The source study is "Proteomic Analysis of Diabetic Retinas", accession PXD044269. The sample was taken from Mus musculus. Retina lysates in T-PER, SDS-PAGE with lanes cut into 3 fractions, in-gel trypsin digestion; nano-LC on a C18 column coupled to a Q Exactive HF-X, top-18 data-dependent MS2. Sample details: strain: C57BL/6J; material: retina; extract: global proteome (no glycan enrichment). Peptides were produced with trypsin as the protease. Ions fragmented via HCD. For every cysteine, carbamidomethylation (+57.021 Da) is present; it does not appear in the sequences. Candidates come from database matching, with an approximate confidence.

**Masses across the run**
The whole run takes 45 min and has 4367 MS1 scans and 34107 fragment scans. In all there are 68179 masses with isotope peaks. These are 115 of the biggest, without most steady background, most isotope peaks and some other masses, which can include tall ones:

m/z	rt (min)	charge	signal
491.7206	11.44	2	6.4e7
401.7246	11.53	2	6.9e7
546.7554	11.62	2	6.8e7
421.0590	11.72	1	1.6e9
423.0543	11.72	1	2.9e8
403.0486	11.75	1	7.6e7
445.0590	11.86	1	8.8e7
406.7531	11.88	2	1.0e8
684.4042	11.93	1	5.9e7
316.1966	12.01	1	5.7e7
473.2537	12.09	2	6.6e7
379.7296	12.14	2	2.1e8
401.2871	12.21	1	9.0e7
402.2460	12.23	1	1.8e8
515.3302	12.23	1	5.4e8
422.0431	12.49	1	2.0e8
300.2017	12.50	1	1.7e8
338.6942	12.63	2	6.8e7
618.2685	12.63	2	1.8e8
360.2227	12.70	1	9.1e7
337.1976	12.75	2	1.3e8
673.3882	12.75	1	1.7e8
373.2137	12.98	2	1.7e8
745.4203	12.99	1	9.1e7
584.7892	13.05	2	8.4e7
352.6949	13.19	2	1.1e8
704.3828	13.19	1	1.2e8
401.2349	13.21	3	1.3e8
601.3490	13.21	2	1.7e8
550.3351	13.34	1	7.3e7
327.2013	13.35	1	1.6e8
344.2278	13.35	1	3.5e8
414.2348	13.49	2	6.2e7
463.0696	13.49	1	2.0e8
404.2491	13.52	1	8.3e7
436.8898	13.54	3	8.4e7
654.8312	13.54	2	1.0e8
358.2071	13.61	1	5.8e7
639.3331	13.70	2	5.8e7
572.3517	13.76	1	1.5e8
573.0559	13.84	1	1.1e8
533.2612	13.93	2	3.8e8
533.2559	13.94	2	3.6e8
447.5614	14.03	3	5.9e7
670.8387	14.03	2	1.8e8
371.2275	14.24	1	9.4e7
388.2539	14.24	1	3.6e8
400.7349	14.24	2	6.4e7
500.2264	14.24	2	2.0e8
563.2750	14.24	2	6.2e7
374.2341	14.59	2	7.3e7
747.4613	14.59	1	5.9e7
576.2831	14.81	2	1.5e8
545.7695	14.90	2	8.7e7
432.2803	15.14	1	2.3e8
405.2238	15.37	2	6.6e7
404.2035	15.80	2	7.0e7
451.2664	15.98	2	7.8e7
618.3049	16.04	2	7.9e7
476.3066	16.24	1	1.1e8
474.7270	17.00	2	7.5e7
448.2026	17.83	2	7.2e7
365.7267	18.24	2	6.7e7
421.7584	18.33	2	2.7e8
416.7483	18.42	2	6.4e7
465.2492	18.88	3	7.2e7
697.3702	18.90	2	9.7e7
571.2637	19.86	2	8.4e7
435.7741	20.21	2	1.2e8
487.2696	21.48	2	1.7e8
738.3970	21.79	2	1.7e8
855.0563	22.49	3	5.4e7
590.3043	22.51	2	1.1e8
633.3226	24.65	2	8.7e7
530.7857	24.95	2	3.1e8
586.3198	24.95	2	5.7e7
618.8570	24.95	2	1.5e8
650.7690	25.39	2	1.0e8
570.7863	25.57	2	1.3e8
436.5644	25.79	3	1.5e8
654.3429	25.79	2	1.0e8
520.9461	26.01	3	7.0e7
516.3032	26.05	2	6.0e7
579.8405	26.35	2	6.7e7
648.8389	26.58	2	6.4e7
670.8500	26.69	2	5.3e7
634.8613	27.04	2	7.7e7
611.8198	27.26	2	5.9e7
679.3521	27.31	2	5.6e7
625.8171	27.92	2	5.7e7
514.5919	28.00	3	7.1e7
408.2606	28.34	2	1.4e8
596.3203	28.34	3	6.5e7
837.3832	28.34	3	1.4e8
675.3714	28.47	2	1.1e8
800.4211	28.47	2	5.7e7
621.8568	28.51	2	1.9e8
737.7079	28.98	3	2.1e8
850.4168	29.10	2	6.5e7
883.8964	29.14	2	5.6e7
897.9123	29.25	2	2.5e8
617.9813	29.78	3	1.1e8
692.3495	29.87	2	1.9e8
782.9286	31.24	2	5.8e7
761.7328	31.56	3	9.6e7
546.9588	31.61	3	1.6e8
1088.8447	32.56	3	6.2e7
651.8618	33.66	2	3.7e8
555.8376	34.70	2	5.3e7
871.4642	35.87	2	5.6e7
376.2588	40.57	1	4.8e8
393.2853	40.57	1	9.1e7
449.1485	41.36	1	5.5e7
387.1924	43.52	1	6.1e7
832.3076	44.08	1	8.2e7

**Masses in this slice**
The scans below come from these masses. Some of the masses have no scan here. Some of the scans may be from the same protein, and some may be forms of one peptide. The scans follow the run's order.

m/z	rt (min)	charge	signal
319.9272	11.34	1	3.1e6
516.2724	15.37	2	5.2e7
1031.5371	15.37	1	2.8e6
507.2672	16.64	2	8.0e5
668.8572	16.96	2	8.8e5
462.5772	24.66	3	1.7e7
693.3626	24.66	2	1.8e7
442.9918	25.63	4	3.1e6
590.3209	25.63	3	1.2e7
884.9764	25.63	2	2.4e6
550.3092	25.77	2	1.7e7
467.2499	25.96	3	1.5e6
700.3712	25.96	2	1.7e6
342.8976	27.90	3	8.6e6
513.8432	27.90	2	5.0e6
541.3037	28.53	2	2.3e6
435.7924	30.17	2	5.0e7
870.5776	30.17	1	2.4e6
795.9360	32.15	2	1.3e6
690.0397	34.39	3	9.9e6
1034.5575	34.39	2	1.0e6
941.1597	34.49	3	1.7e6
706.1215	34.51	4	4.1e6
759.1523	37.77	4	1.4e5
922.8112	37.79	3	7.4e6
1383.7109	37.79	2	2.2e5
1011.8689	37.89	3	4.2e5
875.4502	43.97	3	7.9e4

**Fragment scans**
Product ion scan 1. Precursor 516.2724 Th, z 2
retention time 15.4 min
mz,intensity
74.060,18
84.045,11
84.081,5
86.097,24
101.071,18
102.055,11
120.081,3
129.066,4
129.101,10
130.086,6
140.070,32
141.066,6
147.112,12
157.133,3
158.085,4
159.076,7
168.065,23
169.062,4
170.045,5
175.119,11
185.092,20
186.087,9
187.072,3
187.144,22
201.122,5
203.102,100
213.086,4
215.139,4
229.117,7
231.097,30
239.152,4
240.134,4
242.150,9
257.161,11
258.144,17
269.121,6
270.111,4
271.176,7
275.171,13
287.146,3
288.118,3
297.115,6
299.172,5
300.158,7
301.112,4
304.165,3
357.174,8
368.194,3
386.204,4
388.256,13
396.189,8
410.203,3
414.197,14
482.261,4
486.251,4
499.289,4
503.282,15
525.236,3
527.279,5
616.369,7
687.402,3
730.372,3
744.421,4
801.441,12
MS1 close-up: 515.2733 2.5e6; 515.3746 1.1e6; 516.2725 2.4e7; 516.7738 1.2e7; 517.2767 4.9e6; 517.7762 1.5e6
Rank 1: TEGGALDLQK
ID confidence: 99%
Runners-up: none close
From: Retinol-binding protein 3 (Rbp3, P49194)
Marked peaks:
147.112 → y1+
275.171 → y2+
388.256 → y3+
503.282 → y4+
616.369 → y5+
687.402 → y6+
744.421 → y7+
801.441 → y8+
231.097 → b2+
288.118 → b3+
129.101 → y1-H2O+
130.086 → y1-NH3+
257.161 → y2-H2O+
258.144 → y2-NH3+
486.251 → y4-NH3+
213.086 → b2-H2O+
270.111 → b3-H2O+
74.060 → a1+
203.102 → a2+
129.066 → internal GA
159.076 → internal EG-CO
169.062 → internal EG-H2O
186.087 → internal GGA
187.072 → internal EG
201.122 → internal LD-CO
229.117 → internal LD
242.150 → internal LQ
299.172 → internal GGAL
300.158 → internal ALD
357.174 → internal DLQ
84.045 → immonium E-H2O
84.081 → immonium K-NH3
86.097 → immonium L/I
101.071 → immonium Q
102.055 → immonium E

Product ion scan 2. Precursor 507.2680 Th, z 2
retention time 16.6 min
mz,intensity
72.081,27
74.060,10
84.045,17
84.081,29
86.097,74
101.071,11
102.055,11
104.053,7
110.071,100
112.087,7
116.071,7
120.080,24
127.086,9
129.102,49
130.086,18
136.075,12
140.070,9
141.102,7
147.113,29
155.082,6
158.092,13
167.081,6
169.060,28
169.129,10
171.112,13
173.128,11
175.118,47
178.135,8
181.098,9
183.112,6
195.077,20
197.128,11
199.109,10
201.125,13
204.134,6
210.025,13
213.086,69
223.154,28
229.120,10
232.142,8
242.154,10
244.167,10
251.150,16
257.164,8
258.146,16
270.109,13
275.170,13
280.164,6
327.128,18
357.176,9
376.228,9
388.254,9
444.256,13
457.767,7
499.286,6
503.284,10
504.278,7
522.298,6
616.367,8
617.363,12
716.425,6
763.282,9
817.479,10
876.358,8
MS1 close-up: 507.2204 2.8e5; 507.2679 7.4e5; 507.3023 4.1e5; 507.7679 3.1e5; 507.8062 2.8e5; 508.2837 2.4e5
Rank 1: TE[-18.0106]GGALDLQK
ID confidence: 45%
Runners-up: T[-18.0106]EGGALDLQK (45%)
Same sequence; the site is what is uncertain.
From: Retinol-binding protein 3 (Rbp3, P49194)
Marked peaks for the leading candidate:
147.113 → y1+
275.170 → y2+
388.254 → y3+
503.284 → y4+
616.367 → y5+
213.086 → b2+
270.109 → b3+
327.128 → b4+
129.102 → y1-H2O+
130.086 → y1-NH3+
258.146 → y2-NH3+
195.077 → b2-H2O+
74.060 → a1+
357.176 → internal DLQ
84.045 → immonium Q-NH3
84.081 → immonium K-NH3
86.097 → immonium L/I
101.071 → immonium Q

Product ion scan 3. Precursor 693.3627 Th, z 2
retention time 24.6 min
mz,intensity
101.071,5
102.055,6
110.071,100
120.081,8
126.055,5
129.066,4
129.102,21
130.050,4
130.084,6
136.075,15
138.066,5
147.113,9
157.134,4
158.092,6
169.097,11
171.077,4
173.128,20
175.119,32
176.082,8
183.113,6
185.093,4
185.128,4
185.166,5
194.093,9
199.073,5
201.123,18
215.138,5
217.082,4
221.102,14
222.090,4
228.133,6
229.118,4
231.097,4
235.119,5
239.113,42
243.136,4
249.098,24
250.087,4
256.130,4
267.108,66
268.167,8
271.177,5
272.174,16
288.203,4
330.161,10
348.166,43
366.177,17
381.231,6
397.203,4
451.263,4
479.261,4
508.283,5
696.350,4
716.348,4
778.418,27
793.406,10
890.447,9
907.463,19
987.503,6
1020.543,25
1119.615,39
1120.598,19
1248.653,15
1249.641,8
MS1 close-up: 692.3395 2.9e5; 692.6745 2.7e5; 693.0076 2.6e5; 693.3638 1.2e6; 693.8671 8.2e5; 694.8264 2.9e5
Rank 1: HEVLEGNVGYLR
ID confidence: 99%
Runners-up: none close
From: Retinol-binding protein 3 (Rbp3, P49194)
Marked peaks:
175.119 → y1+
288.203 → y2+
451.263 → y3+
508.283 → y4+
778.418 → y7+
907.463 → y8+
1020.543 → y9+
1119.615 → y10+
1248.653 → y11+
267.108 → b2+
366.177 → b3+
479.261 → b4+
158.092 → y1-NH3+
271.177 → y2-NH3+
249.098 → b2-H2O+
348.166 → b3-H2O+
239.113 → a2+
201.123 → internal EV-CO
215.138 → internal LE-CO
229.118 → internal EV
243.136 → internal LE
102.055 → immonium E
110.071 → immonium H
136.075 → immonium Y

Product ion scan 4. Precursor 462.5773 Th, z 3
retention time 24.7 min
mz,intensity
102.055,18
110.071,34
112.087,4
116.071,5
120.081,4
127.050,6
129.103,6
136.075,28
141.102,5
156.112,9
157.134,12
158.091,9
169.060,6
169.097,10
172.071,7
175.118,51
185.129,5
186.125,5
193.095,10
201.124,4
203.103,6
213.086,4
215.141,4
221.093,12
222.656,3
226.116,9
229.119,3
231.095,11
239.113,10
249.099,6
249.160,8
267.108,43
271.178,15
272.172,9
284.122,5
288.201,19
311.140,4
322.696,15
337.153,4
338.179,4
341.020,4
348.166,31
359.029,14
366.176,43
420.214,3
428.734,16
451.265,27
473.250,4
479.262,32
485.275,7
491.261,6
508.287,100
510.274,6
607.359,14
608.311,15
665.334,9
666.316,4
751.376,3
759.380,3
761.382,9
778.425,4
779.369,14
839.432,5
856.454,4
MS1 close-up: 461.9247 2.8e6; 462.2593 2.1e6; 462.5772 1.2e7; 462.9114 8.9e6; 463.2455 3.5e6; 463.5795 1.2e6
The same neutral mass as scan 3, at another charge and at about the same time. Shared peaks include scan 3's b2+, b3+, b4+, y1+, y2+, y3+, y4+ and y7+.
Rank 1: HEVLEGNVGYLR
ID confidence: 99%
Runners-up: none close
From: Retinol-binding protein 3 (Rbp3, P49194)
Marked peaks:
175.118 → y1+
288.201 → y2+
451.265 → y3+
508.287 → y4+
607.359 → y5+
778.425 → y7+
267.108 → b2+
366.176 → b3+
479.262 → b4+
608.311 → b5+
665.334 → b6+
779.369 → b7+
158.091 → y1-NH3+
271.178 → y2-NH3+
491.261 → y4-NH3+
761.382 → y7-NH3+
249.099 → b2-H2O+
348.166 → b3-H2O+
239.113 → a2+
338.179 → a3+
751.376 → a7+
172.071 → internal GN
193.095 → internal GY-CO
201.124 → internal EV-CO
221.093 → internal GY
229.119 → internal EV
102.055 → immonium E
110.071 → immonium H
112.087 → immonium R-NH3
136.075 → immonium Y

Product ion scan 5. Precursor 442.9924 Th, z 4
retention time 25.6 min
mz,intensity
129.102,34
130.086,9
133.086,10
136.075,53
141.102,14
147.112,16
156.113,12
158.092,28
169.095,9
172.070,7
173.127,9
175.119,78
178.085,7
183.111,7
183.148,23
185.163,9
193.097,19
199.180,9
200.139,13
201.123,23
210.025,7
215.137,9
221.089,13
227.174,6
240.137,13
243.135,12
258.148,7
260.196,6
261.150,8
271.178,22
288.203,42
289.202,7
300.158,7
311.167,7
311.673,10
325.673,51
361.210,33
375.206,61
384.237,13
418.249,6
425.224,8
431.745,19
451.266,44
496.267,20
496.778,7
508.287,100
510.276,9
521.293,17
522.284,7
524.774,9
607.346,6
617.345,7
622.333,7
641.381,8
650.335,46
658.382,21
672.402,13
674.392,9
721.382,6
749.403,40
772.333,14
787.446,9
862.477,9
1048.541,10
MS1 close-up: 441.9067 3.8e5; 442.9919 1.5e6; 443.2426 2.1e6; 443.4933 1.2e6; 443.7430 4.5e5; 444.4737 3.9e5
Against scan 3, this peptide measures about 383.23 Da heavier. Shared peaks include that scan's y1+, y2+, y3+ and y4+. Shifted by that mass: scan 3's b2+ to 650.335 (b5+ here), b3+ to 749.403 (b6+ here), b4+ to 862.477 (b7+ here).
Rank 1: NIRHEVLEGNVGYLR
ID confidence: 99%
Runners-up: none close
From: Retinol-binding protein 3 (Rbp3, P49194)
Marked peaks:
175.119 → y1+
288.203 → y2+
451.266 → y3+
508.287 → y4+
607.346 → y5+
384.237 → b3+
521.293 → b4+
261.150 → b4++
650.335 → b5+
325.673 → b5++
749.403 → b6+
375.206 → b6++
862.477 → b7+
431.745 → b7++
496.267 → b8++
1048.541 → b9+
524.774 → b9++
158.092 → y1-NH3+
271.178 → y2-NH3+
622.333 → b11-H2O++
200.139 → a2+
172.070 → internal GN
215.137 → internal LE-CO
243.135 → internal LE
136.075 → immonium Y

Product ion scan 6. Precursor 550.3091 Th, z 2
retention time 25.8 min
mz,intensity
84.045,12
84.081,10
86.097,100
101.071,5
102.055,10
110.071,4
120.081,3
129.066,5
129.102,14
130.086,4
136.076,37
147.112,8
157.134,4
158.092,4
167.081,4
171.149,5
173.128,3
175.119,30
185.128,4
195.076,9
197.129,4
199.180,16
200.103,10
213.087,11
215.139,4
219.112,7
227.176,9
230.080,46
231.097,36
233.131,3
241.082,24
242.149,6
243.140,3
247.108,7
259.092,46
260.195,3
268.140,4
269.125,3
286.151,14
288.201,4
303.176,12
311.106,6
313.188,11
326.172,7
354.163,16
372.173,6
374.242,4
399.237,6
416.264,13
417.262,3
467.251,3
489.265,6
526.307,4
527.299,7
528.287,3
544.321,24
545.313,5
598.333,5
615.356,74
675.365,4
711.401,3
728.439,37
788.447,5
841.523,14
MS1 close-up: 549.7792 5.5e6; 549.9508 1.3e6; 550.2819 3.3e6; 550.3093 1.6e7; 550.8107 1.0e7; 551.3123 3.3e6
Rank 1: EELLAQIQR
ID confidence: 99%
Runners-up: none close
From: Retinol-binding protein 3 (Rbp3, P49194)
Marked peaks:
175.119 → y1+
303.176 → y2+
416.264 → y3+
544.321 → y4+
615.356 → y5+
728.439 → y6+
841.523 → y7+
259.092 → b2+
372.173 → b3+
158.092 → y1-NH3+
286.151 → y2-NH3+
399.237 → y3-NH3+
526.307 → y4-H2O+
598.333 → y5-NH3+
241.082 → b2-H2O+
354.163 → b3-H2O+
467.251 → b4-H2O+
102.055 → a1+
231.097 → a2+
157.134 → internal LA-CO
185.128 → internal LA
199.180 → internal LL-CO
200.103 → internal AQ
227.176 → internal LL
242.149 → internal QI
313.188 → internal LAQ
84.045 → immonium E-H2O
86.097 → immonium L/I
101.071 → immonium Q

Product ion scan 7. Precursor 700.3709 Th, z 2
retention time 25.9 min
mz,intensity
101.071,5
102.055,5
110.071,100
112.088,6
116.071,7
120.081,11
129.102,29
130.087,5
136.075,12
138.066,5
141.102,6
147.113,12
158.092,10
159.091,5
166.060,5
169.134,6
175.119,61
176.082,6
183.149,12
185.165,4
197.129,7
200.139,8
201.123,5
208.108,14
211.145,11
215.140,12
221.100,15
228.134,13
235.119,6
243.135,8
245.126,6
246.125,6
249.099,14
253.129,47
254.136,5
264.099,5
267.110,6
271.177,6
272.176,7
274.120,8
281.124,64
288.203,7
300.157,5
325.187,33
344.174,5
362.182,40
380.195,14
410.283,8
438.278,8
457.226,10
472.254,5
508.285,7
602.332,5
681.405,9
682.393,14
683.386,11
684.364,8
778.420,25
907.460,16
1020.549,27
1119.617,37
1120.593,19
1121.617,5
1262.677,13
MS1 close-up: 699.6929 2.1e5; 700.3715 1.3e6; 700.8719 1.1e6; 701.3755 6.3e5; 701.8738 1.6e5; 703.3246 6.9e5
Relative to scan 3, the neutral mass is about 14.02 Da heavier. The peaks in common include that scan's y1+, y2+, y4+, y7+, y8+, y9+ and y10+. Shifted by that mass: that scan's b2+ to 281.124, b3+ to 380.195, y11+ to 1262.677.
Rank 1: HE[+14.0157]VLEGNVGYLR
ID confidence: 90%
Runners-up: none close
From: Retinol-binding protein 3 (Rbp3, P49194)
Marked peaks:
175.119 → y1+
288.203 → y2+
508.285 → y4+
778.420 → y7+
907.460 → y8+
1020.549 → y9+
1119.617 → y10+
1262.677 → y11+
281.124 → b2+
380.195 → b3+
158.092 → y1-NH3+
271.177 → y2-NH3+
362.182 → b3-H2O+
253.129 → a2+
215.140 → internal E[+14.0157]V-CO
243.135 → internal E[+14.0157]V
300.157 → internal LEG
102.055 → immonium E
110.071 → immonium H
112.088 → immonium R-NH3
136.075 → immonium Y

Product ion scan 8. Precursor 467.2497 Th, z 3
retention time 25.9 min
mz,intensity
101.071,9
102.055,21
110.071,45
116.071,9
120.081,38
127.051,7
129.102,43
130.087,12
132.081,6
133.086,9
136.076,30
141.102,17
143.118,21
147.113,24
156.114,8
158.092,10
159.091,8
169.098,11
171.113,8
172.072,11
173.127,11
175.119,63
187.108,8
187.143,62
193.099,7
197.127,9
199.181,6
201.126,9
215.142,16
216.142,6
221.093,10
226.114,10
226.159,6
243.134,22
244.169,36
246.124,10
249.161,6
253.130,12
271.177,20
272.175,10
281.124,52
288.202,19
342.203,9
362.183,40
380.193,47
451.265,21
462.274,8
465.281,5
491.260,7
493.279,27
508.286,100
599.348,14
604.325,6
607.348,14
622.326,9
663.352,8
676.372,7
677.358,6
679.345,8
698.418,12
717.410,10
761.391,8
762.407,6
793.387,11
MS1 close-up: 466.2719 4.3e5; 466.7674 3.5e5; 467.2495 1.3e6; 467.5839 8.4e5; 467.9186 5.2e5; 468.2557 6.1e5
The same neutral mass as scan 7, in a different charge state and at about the same time. Recurring here: that scan's b2+, b3+, y1+, y2+ and y4+.
Rank 1: HE[+14.0157]VLEGNVGYLR
ID confidence: 90%
Runners-up: none close
From: Retinol-binding protein 3 (Rbp3, P49194)
Marked peaks:
175.119 → y1+
288.202 → y2+
451.265 → y3+
508.286 → y4+
607.348 → y5+
281.124 → b2+
380.193 → b3+
493.279 → b4+
622.326 → b5+
679.345 → b6+
793.387 → b7+
158.092 → y1-NH3+
271.177 → y2-NH3+
491.260 → y4-NH3+
761.391 → y7-NH3+
362.183 → b3-H2O+
253.130 → a2+
465.281 → a4+
172.072 → internal GN
193.099 → internal GY-CO
221.093 → internal GY
243.134 → internal E[+14.0157]V
342.203 → internal VLE
102.055 → immonium E
110.071 → immonium H
136.076 → immonium Y

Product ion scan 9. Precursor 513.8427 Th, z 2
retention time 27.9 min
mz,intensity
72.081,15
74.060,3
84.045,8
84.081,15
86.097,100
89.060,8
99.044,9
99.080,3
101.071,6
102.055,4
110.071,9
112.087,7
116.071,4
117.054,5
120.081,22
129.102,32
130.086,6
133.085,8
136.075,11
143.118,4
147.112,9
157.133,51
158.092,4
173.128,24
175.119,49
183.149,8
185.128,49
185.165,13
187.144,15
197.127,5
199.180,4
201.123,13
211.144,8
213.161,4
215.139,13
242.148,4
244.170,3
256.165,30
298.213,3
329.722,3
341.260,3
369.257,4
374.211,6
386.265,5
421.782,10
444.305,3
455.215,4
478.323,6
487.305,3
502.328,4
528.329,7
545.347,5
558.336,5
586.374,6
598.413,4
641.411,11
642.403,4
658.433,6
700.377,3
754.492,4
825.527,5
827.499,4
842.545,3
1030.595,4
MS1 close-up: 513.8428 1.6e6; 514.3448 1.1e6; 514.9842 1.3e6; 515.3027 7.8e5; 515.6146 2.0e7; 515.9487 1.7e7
Rank 1: ALAILTLRR
ID confidence: 99%
Runners-up: none close
From: Retinol-binding protein 3 (Rbp3, P49194)
Marked peaks:
175.119 → y1+
444.305 → y3+
545.347 → y4+
658.433 → y5+
329.722 → y5++
386.265 → y6++
421.782 → y7++
478.323 → y8++
185.128 → b2+
256.165 → b3+
158.092 → y1-NH3+
528.329 → y4-NH3+
641.411 → y5-NH3+
754.492 → y6-NH3+
825.527 → y7-NH3+
157.133 → a2+
187.144 → internal LT-CO
197.127 → internal LT-H2O
215.139 → internal LT
298.213 → internal LAI
74.060 → immonium T
86.097 → immonium L/I
112.087 → immonium R-NH3

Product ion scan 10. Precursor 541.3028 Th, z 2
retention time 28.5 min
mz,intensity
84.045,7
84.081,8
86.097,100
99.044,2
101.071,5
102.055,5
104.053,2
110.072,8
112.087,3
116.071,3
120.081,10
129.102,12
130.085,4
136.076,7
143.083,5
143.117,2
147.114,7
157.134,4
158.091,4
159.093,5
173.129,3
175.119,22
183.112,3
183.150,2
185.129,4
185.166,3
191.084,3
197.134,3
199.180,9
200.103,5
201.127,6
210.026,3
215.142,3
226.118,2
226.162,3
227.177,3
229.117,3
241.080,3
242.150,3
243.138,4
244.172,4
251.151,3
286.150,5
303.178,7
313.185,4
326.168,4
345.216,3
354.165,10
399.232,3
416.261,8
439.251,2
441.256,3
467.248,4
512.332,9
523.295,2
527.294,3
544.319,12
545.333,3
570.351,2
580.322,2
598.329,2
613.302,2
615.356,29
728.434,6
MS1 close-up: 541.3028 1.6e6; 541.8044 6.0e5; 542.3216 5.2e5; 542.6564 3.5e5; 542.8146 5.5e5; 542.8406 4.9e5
Relative to scan 6, this peptide measures about 18.01 Da lighter. Recurring here: scan 6's y1+, y2+, y3+, y4+, y5+ and y6+. Shifted by that mass: scan 6's b2+ to 241.080, b3+ to 354.165.
Rank 1: [-18.0106]-EELLAQIQR
ID confidence: 75%
Runners-up: something else (25%)
From: Retinol-binding protein 3 (Rbp3, P49194), if the peptide is right
Marked peaks:
175.119 → y1+
303.178 → y2+
416.261 → y3+
544.319 → y4+
615.356 → y5+
728.434 → y6+
241.080 → b2+
354.165 → b3+
467.248 → b4+
158.091 → y1-NH3+
286.150 → y2-NH3+
399.232 → y3-NH3+
527.294 → y4-NH3+
598.329 → y5-NH3+
84.045 → a1+
326.168 → a3+
439.251 → a4+
157.134 → internal LA-CO
185.129 → internal LA
199.180 → internal LL-CO
200.103 → internal AQ
227.177 → internal LL
242.150 → internal QI
313.185 → internal LAQ
86.097 → immonium L/I
101.071 → immonium Q
102.055 → immonium E
112.087 → immonium R-NH3

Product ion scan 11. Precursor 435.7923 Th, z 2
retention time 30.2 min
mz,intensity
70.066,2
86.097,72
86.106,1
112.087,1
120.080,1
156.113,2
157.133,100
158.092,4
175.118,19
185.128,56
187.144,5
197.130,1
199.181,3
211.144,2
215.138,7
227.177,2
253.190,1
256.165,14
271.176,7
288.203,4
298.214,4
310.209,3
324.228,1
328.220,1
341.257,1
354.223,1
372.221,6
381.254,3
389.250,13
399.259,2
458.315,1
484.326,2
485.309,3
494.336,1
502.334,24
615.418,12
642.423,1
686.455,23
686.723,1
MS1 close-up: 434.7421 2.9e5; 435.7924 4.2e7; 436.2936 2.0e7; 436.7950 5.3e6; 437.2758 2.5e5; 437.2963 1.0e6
Relative to scan 9, the neutral mass is about 156.10 Da lighter. The peaks in common include scan 9's b2+, b3+ and y1+. Moved by the same mass: that scan's y3+ to 288.203 (y2+ here), y4+ to 389.250 (y3+ here), y5+ to 502.334 (y4+ here).
Rank 1: ALAILTLR
ID confidence: 99%
Runners-up: none close
From: Retinol-binding protein 3 (Rbp3, P49194)
Marked peaks:
175.118 → y1+
288.203 → y2+
389.250 → y3+
502.334 → y4+
615.418 → y5+
686.455 → y6+
185.128 → b2+
256.165 → b3+
158.092 → y1-NH3+
271.176 → y2-NH3+
372.221 → y3-NH3+
484.326 → y4-H2O+
485.309 → y4-NH3+
157.133 → a2+
187.144 → internal LT-CO
197.130 → internal LT-H2O
199.181 → internal IL-CO
215.138 → internal LT
227.177 → internal IL
298.214 → internal LAI
328.220 → internal ILT
399.259 → internal AILT
86.097 → immonium L/I
112.087 → immonium R-NH3

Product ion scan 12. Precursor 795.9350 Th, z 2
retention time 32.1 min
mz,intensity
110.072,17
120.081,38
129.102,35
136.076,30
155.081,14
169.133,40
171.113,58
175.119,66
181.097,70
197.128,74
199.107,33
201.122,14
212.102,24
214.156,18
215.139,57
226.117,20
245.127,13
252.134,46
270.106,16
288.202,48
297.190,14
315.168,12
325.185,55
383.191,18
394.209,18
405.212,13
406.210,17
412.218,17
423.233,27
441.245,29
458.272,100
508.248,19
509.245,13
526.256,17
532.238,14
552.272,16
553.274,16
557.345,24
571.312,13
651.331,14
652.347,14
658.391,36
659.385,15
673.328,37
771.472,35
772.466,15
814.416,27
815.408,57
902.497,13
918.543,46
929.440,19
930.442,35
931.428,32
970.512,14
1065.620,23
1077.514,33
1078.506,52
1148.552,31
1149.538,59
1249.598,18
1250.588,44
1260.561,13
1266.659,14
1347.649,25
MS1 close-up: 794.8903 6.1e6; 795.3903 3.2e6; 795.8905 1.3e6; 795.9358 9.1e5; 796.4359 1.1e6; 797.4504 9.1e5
Rank 1: [+26.0157]-IGQSNFFLTVPVSR
ID confidence: 90%
Runners-up: none close
From: Retinol-binding protein 3 (Rbp3, P49194)
Marked peaks:
175.119 → y1+
458.272 → y4+
557.345 → y5+
658.391 → y6+
771.472 → y7+
918.543 → y8+
1065.620 → y9+
1266.659 → y11+
197.128 → b2+
325.185 → b3+
412.218 → b4+
526.256 → b5+
673.328 → b6+
245.127 → y2-NH3+
441.245 → y4-NH3+
394.209 → b4-H2O+
508.248 → b5-H2O+
509.245 → b5-NH3+
169.133 → a2+
297.190 → a3+
120.081 → immonium F

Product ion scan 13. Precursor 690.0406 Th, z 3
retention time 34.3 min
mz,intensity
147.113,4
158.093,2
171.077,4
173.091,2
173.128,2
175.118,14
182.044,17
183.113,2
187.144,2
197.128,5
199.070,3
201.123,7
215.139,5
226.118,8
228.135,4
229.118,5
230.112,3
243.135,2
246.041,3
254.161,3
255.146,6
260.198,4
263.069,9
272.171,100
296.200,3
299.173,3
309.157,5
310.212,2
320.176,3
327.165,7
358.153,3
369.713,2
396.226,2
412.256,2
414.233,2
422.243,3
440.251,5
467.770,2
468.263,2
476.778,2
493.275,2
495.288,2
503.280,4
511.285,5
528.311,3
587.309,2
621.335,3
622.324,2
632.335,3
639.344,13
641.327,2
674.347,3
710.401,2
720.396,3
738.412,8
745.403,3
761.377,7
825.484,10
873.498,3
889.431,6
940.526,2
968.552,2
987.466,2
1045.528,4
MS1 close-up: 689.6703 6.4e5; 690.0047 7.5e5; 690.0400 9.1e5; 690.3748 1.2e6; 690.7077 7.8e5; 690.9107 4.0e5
Rank 1: PQTLAQVLTAGVQSSLSDPR
ID confidence: 99%
Runners-up: none close
From: Retinol-binding protein 3 (Rbp3, P49194)
Marked peaks:
175.118 → y1+
272.171 → y2+
587.309 → y5+
674.347 → y6+
761.377 → y7+
889.431 → y8+
1045.528 → y10+
226.118 → b2+
327.165 → b3+
440.251 → b4+
511.285 → b5+
639.344 → b6+
738.412 → b7+
158.093 → y1-NH3+
254.161 → y2-H2O+
255.146 → y2-NH3+
309.157 → b3-H2O+
422.243 → b4-H2O+
493.275 → b5-H2O+
621.335 → b6-H2O+
622.324 → b6-NH3+
720.396 → b7-H2O+
299.173 → a3+
412.256 → a4+
173.091 → internal TA
173.128 → internal SL-CO
183.113 → internal SL-H2O
187.144 → internal TL-CO
197.128 → internal TL-H2O
201.123 → internal SL
215.139 → internal TL
228.135 → internal QV
230.112 → internal QT
414.233 → internal QTLA

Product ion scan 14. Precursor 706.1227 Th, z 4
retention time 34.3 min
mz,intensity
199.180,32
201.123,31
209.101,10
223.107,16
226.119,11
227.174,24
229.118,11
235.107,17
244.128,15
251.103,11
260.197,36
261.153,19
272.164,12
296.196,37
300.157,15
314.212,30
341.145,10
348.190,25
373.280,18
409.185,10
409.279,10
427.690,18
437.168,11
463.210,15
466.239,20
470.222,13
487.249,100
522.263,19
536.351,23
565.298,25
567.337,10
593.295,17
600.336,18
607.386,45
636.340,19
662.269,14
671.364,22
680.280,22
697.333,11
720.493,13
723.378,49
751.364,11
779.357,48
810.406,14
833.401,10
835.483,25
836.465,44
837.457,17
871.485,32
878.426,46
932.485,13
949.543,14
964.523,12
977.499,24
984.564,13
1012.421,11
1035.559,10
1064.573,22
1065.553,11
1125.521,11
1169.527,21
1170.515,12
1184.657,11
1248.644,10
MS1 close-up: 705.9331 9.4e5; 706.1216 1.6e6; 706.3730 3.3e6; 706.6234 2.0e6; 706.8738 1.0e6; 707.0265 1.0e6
Rank 1: YSADKDVVVLTSGHTGGVAEDIAYILK
ID confidence: 99%
Runners-up: none close
From: Retinol-binding protein 3 (Rbp3, P49194)
Marked peaks:
260.197 → y2+
373.280 → y3+
536.351 → y4+
607.386 → y5+
835.483 → y7+
964.523 → y8+
1035.559 → y9+
251.103 → b2+
437.168 → b4+
680.280 → b6+
779.357 → b7+
878.426 → b8+
977.499 → b9+
1184.657 → y23-NH3++
662.269 → b6-H2O+
223.107 → a2+
751.364 → a7+
300.157 → internal VAE
348.190 → internal IAY
Another precursor seems to contribute: HAAEIANM[+15.9949]SLDILSAVGSFR/3 at m/z 706.69, with b2+ 209.101, b4+ 409.185, y4+ 466.239, b5+ 522.263, y7+ 723.378, y8+ 836.465, y9+ 949.543, y10+ 1064.573, b11+ 1169.527

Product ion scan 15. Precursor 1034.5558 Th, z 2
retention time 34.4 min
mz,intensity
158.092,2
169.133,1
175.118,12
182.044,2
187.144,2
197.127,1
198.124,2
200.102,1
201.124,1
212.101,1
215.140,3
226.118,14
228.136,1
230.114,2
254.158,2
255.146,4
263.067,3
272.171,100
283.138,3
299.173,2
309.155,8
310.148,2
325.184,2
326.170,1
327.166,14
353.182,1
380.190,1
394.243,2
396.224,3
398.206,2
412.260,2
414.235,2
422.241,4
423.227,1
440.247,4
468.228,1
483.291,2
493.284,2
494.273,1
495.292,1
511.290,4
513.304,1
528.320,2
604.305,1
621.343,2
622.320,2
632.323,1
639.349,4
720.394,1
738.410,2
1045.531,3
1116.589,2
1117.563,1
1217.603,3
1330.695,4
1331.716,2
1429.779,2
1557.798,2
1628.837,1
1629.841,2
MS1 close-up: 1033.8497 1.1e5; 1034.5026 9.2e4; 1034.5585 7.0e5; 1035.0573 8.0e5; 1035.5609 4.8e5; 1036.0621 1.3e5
The same neutral mass as scan 13, at another charge and at about the same time. The peaks in common include scan 13's b3+, b4+, b5+, b6+, b7+, y1+, y2+ and y10+.
Rank 1: PQTLAQVLTAGVQSSLSDPR
ID confidence: 99%
Runners-up: none close
From: Retinol-binding protein 3 (Rbp3, P49194)
Marked peaks:
175.118 → y1+
272.171 → y2+
1045.531 → y10+
1217.603 → y12+
1330.695 → y13+
1429.779 → y14+
1557.798 → y15+
1628.837 → y16+
226.118 → b2+
327.166 → b3+
440.247 → b4+
511.290 → b5+
639.349 → b6+
738.410 → b7+
158.092 → y1-NH3+
254.158 → y2-H2O+
255.146 → y2-NH3+
309.155 → b3-H2O+
422.241 → b4-H2O+
423.227 → b4-NH3+
493.284 → b5-H2O+
621.343 → b6-H2O+
622.320 → b6-NH3+
720.394 → b7-H2O+
198.124 → a2+
299.173 → a3+
483.291 → a5+
187.144 → internal TL-CO
197.127 → internal TL-H2O
200.102 → internal AQ
201.124 → internal SL
212.101 → internal QT-H2O
215.140 → internal TL
228.136 → internal QV
230.114 → internal QT
414.235 → internal QTLA
1629.841 → y16+ M+1

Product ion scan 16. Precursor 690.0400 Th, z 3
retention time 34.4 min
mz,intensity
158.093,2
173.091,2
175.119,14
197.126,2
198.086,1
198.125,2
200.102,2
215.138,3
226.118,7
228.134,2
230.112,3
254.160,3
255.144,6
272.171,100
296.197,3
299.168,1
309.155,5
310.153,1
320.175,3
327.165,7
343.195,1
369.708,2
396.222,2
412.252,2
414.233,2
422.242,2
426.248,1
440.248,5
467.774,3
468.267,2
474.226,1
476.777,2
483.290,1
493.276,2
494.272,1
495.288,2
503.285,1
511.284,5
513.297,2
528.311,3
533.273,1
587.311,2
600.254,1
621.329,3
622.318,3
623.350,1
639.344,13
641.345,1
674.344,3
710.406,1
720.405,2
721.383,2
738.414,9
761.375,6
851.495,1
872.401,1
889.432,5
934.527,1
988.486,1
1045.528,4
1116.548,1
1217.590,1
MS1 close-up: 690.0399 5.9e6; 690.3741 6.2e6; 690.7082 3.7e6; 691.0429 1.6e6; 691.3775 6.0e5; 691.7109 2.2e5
The same neutral mass as scan 15, in a different charge state and at about the same time. Shared peaks include scan 15's b3+, b4+, b5+, b6+, b7+, y1+, y2+ and y10+.
Rank 1: PQTLAQVLTAGVQSSLSDPR
ID confidence: 99%
Runners-up: none close
From: Retinol-binding protein 3 (Rbp3, P49194)
Marked peaks:
175.119 → y1+
272.171 → y2+
474.226 → y4+
587.311 → y5+
674.344 → y6+
761.375 → y7+
889.432 → y8+
1045.528 → y10+
1116.548 → y11+
226.118 → b2+
327.165 → b3+
440.248 → b4+
511.284 → b5+
639.344 → b6+
738.414 → b7+
851.495 → b8+
158.093 → y1-NH3+
254.160 → y2-H2O+
255.144 → y2-NH3+
872.401 → y8-NH3+
309.155 → b3-H2O+
422.242 → b4-H2O+
493.276 → b5-H2O+
621.329 → b6-H2O+
622.318 → b6-NH3+
720.405 → b7-H2O+
721.383 → b7-NH3+
934.527 → b9-H2O+
198.125 → a2+
299.168 → a3+
412.252 → a4+
483.290 → a5+
173.091 → internal TA
197.126 → internal TL-H2O
200.102 → internal AQ
215.138 → internal TL
228.134 → internal QV
230.112 → internal QT
343.195 → internal QTL
414.233 → internal QTLA

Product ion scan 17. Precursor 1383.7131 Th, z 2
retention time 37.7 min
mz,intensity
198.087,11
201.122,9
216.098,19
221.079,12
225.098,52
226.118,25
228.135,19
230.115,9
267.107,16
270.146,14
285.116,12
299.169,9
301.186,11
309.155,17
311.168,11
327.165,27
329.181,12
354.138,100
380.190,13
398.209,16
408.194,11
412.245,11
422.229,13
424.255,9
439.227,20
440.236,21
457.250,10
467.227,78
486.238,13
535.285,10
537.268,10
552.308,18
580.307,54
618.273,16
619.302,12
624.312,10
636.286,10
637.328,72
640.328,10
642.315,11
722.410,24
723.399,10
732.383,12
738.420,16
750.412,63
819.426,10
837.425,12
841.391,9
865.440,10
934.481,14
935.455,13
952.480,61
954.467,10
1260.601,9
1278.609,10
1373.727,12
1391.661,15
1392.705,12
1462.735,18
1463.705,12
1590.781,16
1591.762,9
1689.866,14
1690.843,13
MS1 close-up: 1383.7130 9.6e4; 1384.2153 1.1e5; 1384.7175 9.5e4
Rank 1: SHEILGISDPQTLAQVLTAGVQSSLSD
ID confidence: 99%
Runners-up: none close
From: Retinol-binding protein 3 (Rbp3, P49194)
Marked peaks:
221.079 → y2+
636.286 → y6+
225.098 → b2+
354.138 → b3+
467.227 → b4+
580.307 → b5+
637.328 → b6+
750.412 → b7+
952.480 → b9+
1278.609 → b12+
1462.735 → b14+
1590.781 → b15+
1689.866 → b16+
618.273 → y6-H2O+
819.426 → b8-H2O+
934.481 → b9-H2O+
1260.601 → b12-H2O+
1373.727 → b13-H2O+
439.227 → a4+
552.308 → a5+
198.087 → internal QS-H2O
201.122 → internal IS
216.098 → internal QS
226.118 → internal PQ
228.135 → internal QV
267.107 → internal HE
299.169 → internal AQV
309.155 → internal PQT-H2O
327.165 → internal PQT
329.181 → internal TAGV
380.190 → internal HEI

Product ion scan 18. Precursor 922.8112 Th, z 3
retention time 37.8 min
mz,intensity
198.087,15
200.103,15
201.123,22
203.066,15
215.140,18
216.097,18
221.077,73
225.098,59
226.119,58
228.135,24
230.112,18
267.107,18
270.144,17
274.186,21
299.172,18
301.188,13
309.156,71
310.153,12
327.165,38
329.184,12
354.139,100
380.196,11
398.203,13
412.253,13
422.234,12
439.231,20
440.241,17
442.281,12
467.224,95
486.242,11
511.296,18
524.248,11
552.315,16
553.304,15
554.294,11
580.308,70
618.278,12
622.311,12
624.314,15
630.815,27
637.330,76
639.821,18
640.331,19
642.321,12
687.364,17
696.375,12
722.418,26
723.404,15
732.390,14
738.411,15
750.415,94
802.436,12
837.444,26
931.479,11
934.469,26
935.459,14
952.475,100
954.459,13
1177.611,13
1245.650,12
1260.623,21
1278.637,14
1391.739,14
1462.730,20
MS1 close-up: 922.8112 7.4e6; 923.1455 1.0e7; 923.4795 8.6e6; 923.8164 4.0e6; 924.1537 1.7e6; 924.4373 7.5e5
Same neutral mass as scan 17, at another charge and at about the same time. Shared peaks include scan 17's b3+, b4+, b5+, b6+, b7+, b9+, b12+ and y2+.
Rank 1: SHEILGISDPQTLAQVLTAGVQSSLSD
ID confidence: 90%
Runners-up: none close
From: Retinol-binding protein 3 (Rbp3, P49194)
Marked peaks:
221.077 → y2+
225.098 → b2+
354.139 → b3+
467.224 → b4+
580.308 → b5+
637.330 → b6+
750.415 → b7+
837.444 → b8+
952.475 → b9+
1278.637 → b12+
639.821 → b12++
203.066 → y2-H2O+
618.278 → y6-H2O+
934.469 → b9-H2O+
1260.623 → b12-H2O+
630.815 → b12-H2O++
687.364 → b13-H2O++
439.231 → a4+
552.315 → a5+
722.418 → a7+
198.087 → internal QS-H2O
200.103 → internal AQ
201.123 → internal IS
215.140 → internal TL
216.097 → internal QS
226.119 → internal PQ
228.135 → internal QV
230.112 → internal QT
267.107 → internal HE
299.172 → internal AQV
309.156 → internal PQT-H2O
327.165 → internal PQT
329.184 → internal TAGV
412.253 → internal LAQV

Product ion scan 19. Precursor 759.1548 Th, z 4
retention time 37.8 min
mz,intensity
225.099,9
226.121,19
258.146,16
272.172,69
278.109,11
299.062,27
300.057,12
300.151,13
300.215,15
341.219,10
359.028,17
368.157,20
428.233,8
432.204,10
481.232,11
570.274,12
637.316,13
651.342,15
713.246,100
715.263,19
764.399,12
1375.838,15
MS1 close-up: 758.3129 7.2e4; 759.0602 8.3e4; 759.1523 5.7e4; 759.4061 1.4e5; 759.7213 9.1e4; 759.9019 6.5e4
Rank 1: SHE[+14.0157]ILGISDPQTLAQVLTAGVQSSLSDPR
ID confidence: 40%
Runners-up: something else (60%)
From: Retinol-binding protein 3 (Rbp3, P49194), if the peptide is right
Marked peaks:
272.172 → y2+
225.099 → b2+
368.157 → b3+
481.232 → b4+
651.342 → b6+
258.146 → internal GIS
341.219 → internal QVL

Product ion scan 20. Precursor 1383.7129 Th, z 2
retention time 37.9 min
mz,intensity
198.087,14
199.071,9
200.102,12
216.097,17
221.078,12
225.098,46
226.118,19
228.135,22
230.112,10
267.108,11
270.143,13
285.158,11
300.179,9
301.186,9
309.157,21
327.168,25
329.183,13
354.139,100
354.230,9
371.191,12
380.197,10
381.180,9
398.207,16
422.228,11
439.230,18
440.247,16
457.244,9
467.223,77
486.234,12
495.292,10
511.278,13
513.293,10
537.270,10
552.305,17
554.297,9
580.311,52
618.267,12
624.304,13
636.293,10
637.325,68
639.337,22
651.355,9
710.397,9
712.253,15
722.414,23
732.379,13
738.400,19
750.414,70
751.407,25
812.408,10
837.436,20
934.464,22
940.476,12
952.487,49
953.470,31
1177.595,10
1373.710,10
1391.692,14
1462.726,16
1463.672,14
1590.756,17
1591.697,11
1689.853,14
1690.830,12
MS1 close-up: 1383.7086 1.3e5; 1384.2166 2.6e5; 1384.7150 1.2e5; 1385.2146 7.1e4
Same precursor as scan 17 and at about the same time. The peaks in common include scan 17's b5+, b6+, b7+, b9+, b14+, b16+, y2+ and y6+.
Rank 1: SHEILGISDPQTLAQVLTAGVQSSLSD
ID confidence: 99%
Runners-up: none close
From: Retinol-binding protein 3 (Rbp3, P49194)
Marked peaks:
221.078 → y2+
636.293 → y6+
225.098 → b2+
354.139 → b3+
467.223 → b4+
580.311 → b5+
637.325 → b6+
750.414 → b7+
837.436 → b8+
952.487 → b9+
1177.595 → b11+
1391.692 → b13+
1462.726 → b14+
1689.853 → b16+
618.267 → y6-H2O+
934.464 → b9-H2O+
1373.710 → b13-H2O+
439.230 → a4+
722.414 → a7+
198.087 → internal QS-H2O
200.102 → internal AQ
216.097 → internal QS
226.118 → internal PQ
228.135 → internal QV
230.112 → internal QT
267.108 → internal HE
309.157 → internal PQT-H2O
327.168 → internal PQT
329.183 → internal TAGV
440.247 → internal PQTL

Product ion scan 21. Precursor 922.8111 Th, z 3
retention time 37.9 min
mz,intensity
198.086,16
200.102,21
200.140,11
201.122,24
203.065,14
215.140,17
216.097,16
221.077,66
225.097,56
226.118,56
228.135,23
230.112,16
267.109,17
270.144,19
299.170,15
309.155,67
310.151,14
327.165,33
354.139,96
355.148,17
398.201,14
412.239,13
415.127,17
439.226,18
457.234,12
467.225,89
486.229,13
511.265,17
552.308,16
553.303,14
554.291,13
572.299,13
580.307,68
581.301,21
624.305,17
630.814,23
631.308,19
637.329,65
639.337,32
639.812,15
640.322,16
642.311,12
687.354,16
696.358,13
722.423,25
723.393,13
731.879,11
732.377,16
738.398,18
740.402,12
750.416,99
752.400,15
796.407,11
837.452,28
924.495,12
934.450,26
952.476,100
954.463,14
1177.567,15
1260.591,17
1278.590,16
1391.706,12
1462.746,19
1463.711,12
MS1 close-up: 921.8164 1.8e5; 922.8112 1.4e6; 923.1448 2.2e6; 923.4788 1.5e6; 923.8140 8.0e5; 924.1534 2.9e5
Same neutral mass as scan 17, at another charge and at about the same time. Recurring here: that scan's b3+, b4+, b5+, b6+, b7+, b9+, b14+ and y2+.
Rank 1: SHEILGISDPQTLAQVLTAGVQSSLSD
ID confidence: 99%
Runners-up: none close
From: Retinol-binding protein 3 (Rbp3, P49194)
Marked peaks:
221.077 → y2+
225.097 → b2+
354.139 → b3+
467.225 → b4+
580.307 → b5+
637.329 → b6+
750.416 → b7+
837.452 → b8+
952.476 → b9+
1177.567 → b11+
639.812 → b12++
1391.706 → b13+
696.358 → b13++
1462.746 → b14+
731.879 → b14++
203.065 → y2-H2O+
934.450 → b9-H2O+
630.814 → b12-H2O++
631.308 → b12-NH3++
687.354 → b13-H2O++
439.226 → a4+
552.308 → a5+
198.086 → internal QS-H2O
200.102 → internal AQ
200.140 → internal QV-CO
201.122 → internal IS
215.140 → internal TL
216.097 → internal QS
226.118 → internal PQ
228.135 → internal QV
230.112 → internal QT
267.109 → internal HE
299.170 → internal AQV
309.155 → internal PQT-H2O
327.165 → internal PQT
732.377 → b14++ M+1

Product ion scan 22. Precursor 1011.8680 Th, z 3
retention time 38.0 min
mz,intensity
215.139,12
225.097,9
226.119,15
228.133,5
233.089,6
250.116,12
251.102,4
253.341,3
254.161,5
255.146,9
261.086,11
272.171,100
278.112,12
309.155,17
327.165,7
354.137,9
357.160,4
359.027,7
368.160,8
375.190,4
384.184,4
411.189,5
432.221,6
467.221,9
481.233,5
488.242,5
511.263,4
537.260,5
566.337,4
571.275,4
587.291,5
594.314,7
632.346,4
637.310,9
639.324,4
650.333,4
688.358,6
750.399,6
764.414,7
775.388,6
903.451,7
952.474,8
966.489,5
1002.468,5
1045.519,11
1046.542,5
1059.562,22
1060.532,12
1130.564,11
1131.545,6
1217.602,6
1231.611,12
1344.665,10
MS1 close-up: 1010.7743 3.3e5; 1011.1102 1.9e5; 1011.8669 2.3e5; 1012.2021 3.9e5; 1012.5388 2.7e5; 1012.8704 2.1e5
Rank 1: none found

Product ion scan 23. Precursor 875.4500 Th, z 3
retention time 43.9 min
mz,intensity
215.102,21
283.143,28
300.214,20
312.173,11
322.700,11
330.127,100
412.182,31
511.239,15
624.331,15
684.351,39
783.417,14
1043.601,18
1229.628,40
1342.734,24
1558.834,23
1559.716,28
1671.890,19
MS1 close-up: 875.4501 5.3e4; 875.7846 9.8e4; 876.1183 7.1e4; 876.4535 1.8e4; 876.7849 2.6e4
Rank 1: VDDLPGQEVLSELGEFLVSHVWR
ID confidence: 90%
Runners-up: none close
From: Retinol-binding protein 3 (Rbp3, P49194)
Marked peaks:
684.351 → y5+
783.417 → y6+
1229.628 → y10+
1342.734 → y11+
1671.890 → y14+
215.102 → b2+
330.127 → b3+
412.182 → internal PGQE
624.331 → internal PGQEVL

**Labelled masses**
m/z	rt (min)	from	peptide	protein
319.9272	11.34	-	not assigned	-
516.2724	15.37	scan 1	TEGGALDLQK	Rbp3
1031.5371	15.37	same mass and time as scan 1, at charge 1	TEGGALDLQK	Rbp3
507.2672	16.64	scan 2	TE[-18.0106]GGALDLQK (site uncertain)	Rbp3
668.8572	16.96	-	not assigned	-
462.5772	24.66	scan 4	HEVLEGNVGYLR	Rbp3
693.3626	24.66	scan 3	HEVLEGNVGYLR	Rbp3
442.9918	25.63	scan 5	NIRHEVLEGNVGYLR	Rbp3
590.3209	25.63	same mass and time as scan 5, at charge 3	NIRHEVLEGNVGYLR	Rbp3
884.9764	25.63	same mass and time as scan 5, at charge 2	NIRHEVLEGNVGYLR	Rbp3
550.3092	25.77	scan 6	EELLAQIQR	Rbp3
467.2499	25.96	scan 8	HE[+14.0157]VLEGNVGYLR	Rbp3
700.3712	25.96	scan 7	HE[+14.0157]VLEGNVGYLR	Rbp3
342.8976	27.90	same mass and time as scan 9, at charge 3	ALAILTLRR	Rbp3
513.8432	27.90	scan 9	ALAILTLRR	Rbp3
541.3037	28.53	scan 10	[-18.0106]-EELLAQIQR (uncertain)	Rbp3, if the peptide is right
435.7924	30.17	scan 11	ALAILTLR	Rbp3
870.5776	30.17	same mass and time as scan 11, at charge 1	ALAILTLR	Rbp3
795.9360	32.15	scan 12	[+26.0157]-IGQSNFFLTVPVSR	Rbp3
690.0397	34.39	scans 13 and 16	PQTLAQVLTAGVQSSLSDPR	Rbp3
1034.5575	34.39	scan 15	PQTLAQVLTAGVQSSLSDPR	Rbp3
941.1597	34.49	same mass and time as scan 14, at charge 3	YSADKDVVVLTSGHTGGVAEDIAYILK	Rbp3
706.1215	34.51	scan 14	YSADKDVVVLTSGHTGGVAEDIAYILK	Rbp3
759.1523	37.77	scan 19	SHE[+14.0157]ILGISDPQTLAQVLTAGVQSSLSDPR (only a guess)	Rbp3, if the peptide is right
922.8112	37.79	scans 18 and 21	SHEILGISDPQTLAQVLTAGVQSSLSD	Rbp3
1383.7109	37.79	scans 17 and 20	SHEILGISDPQTLAQVLTAGVQSSLSD	Rbp3
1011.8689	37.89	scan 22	not assigned	-
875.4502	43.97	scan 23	VDDLPGQEVLSELGEFLVSHVWR	Rbp3

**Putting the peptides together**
- Scans 1, 2, 3, 4, 5, 6, 7, 8, 9, 11, 12, 13, 14, 15, 16, 17, 18, 20, 21 and 23: 11 peptides of Retinol-binding protein 3 (Rbp3, P49194). These scans cover residues 58-86, 111-157, 221-247, 259-268, 271-284 and 316-324 of its 1234 residues. Scans 10 and 19 may belong here too.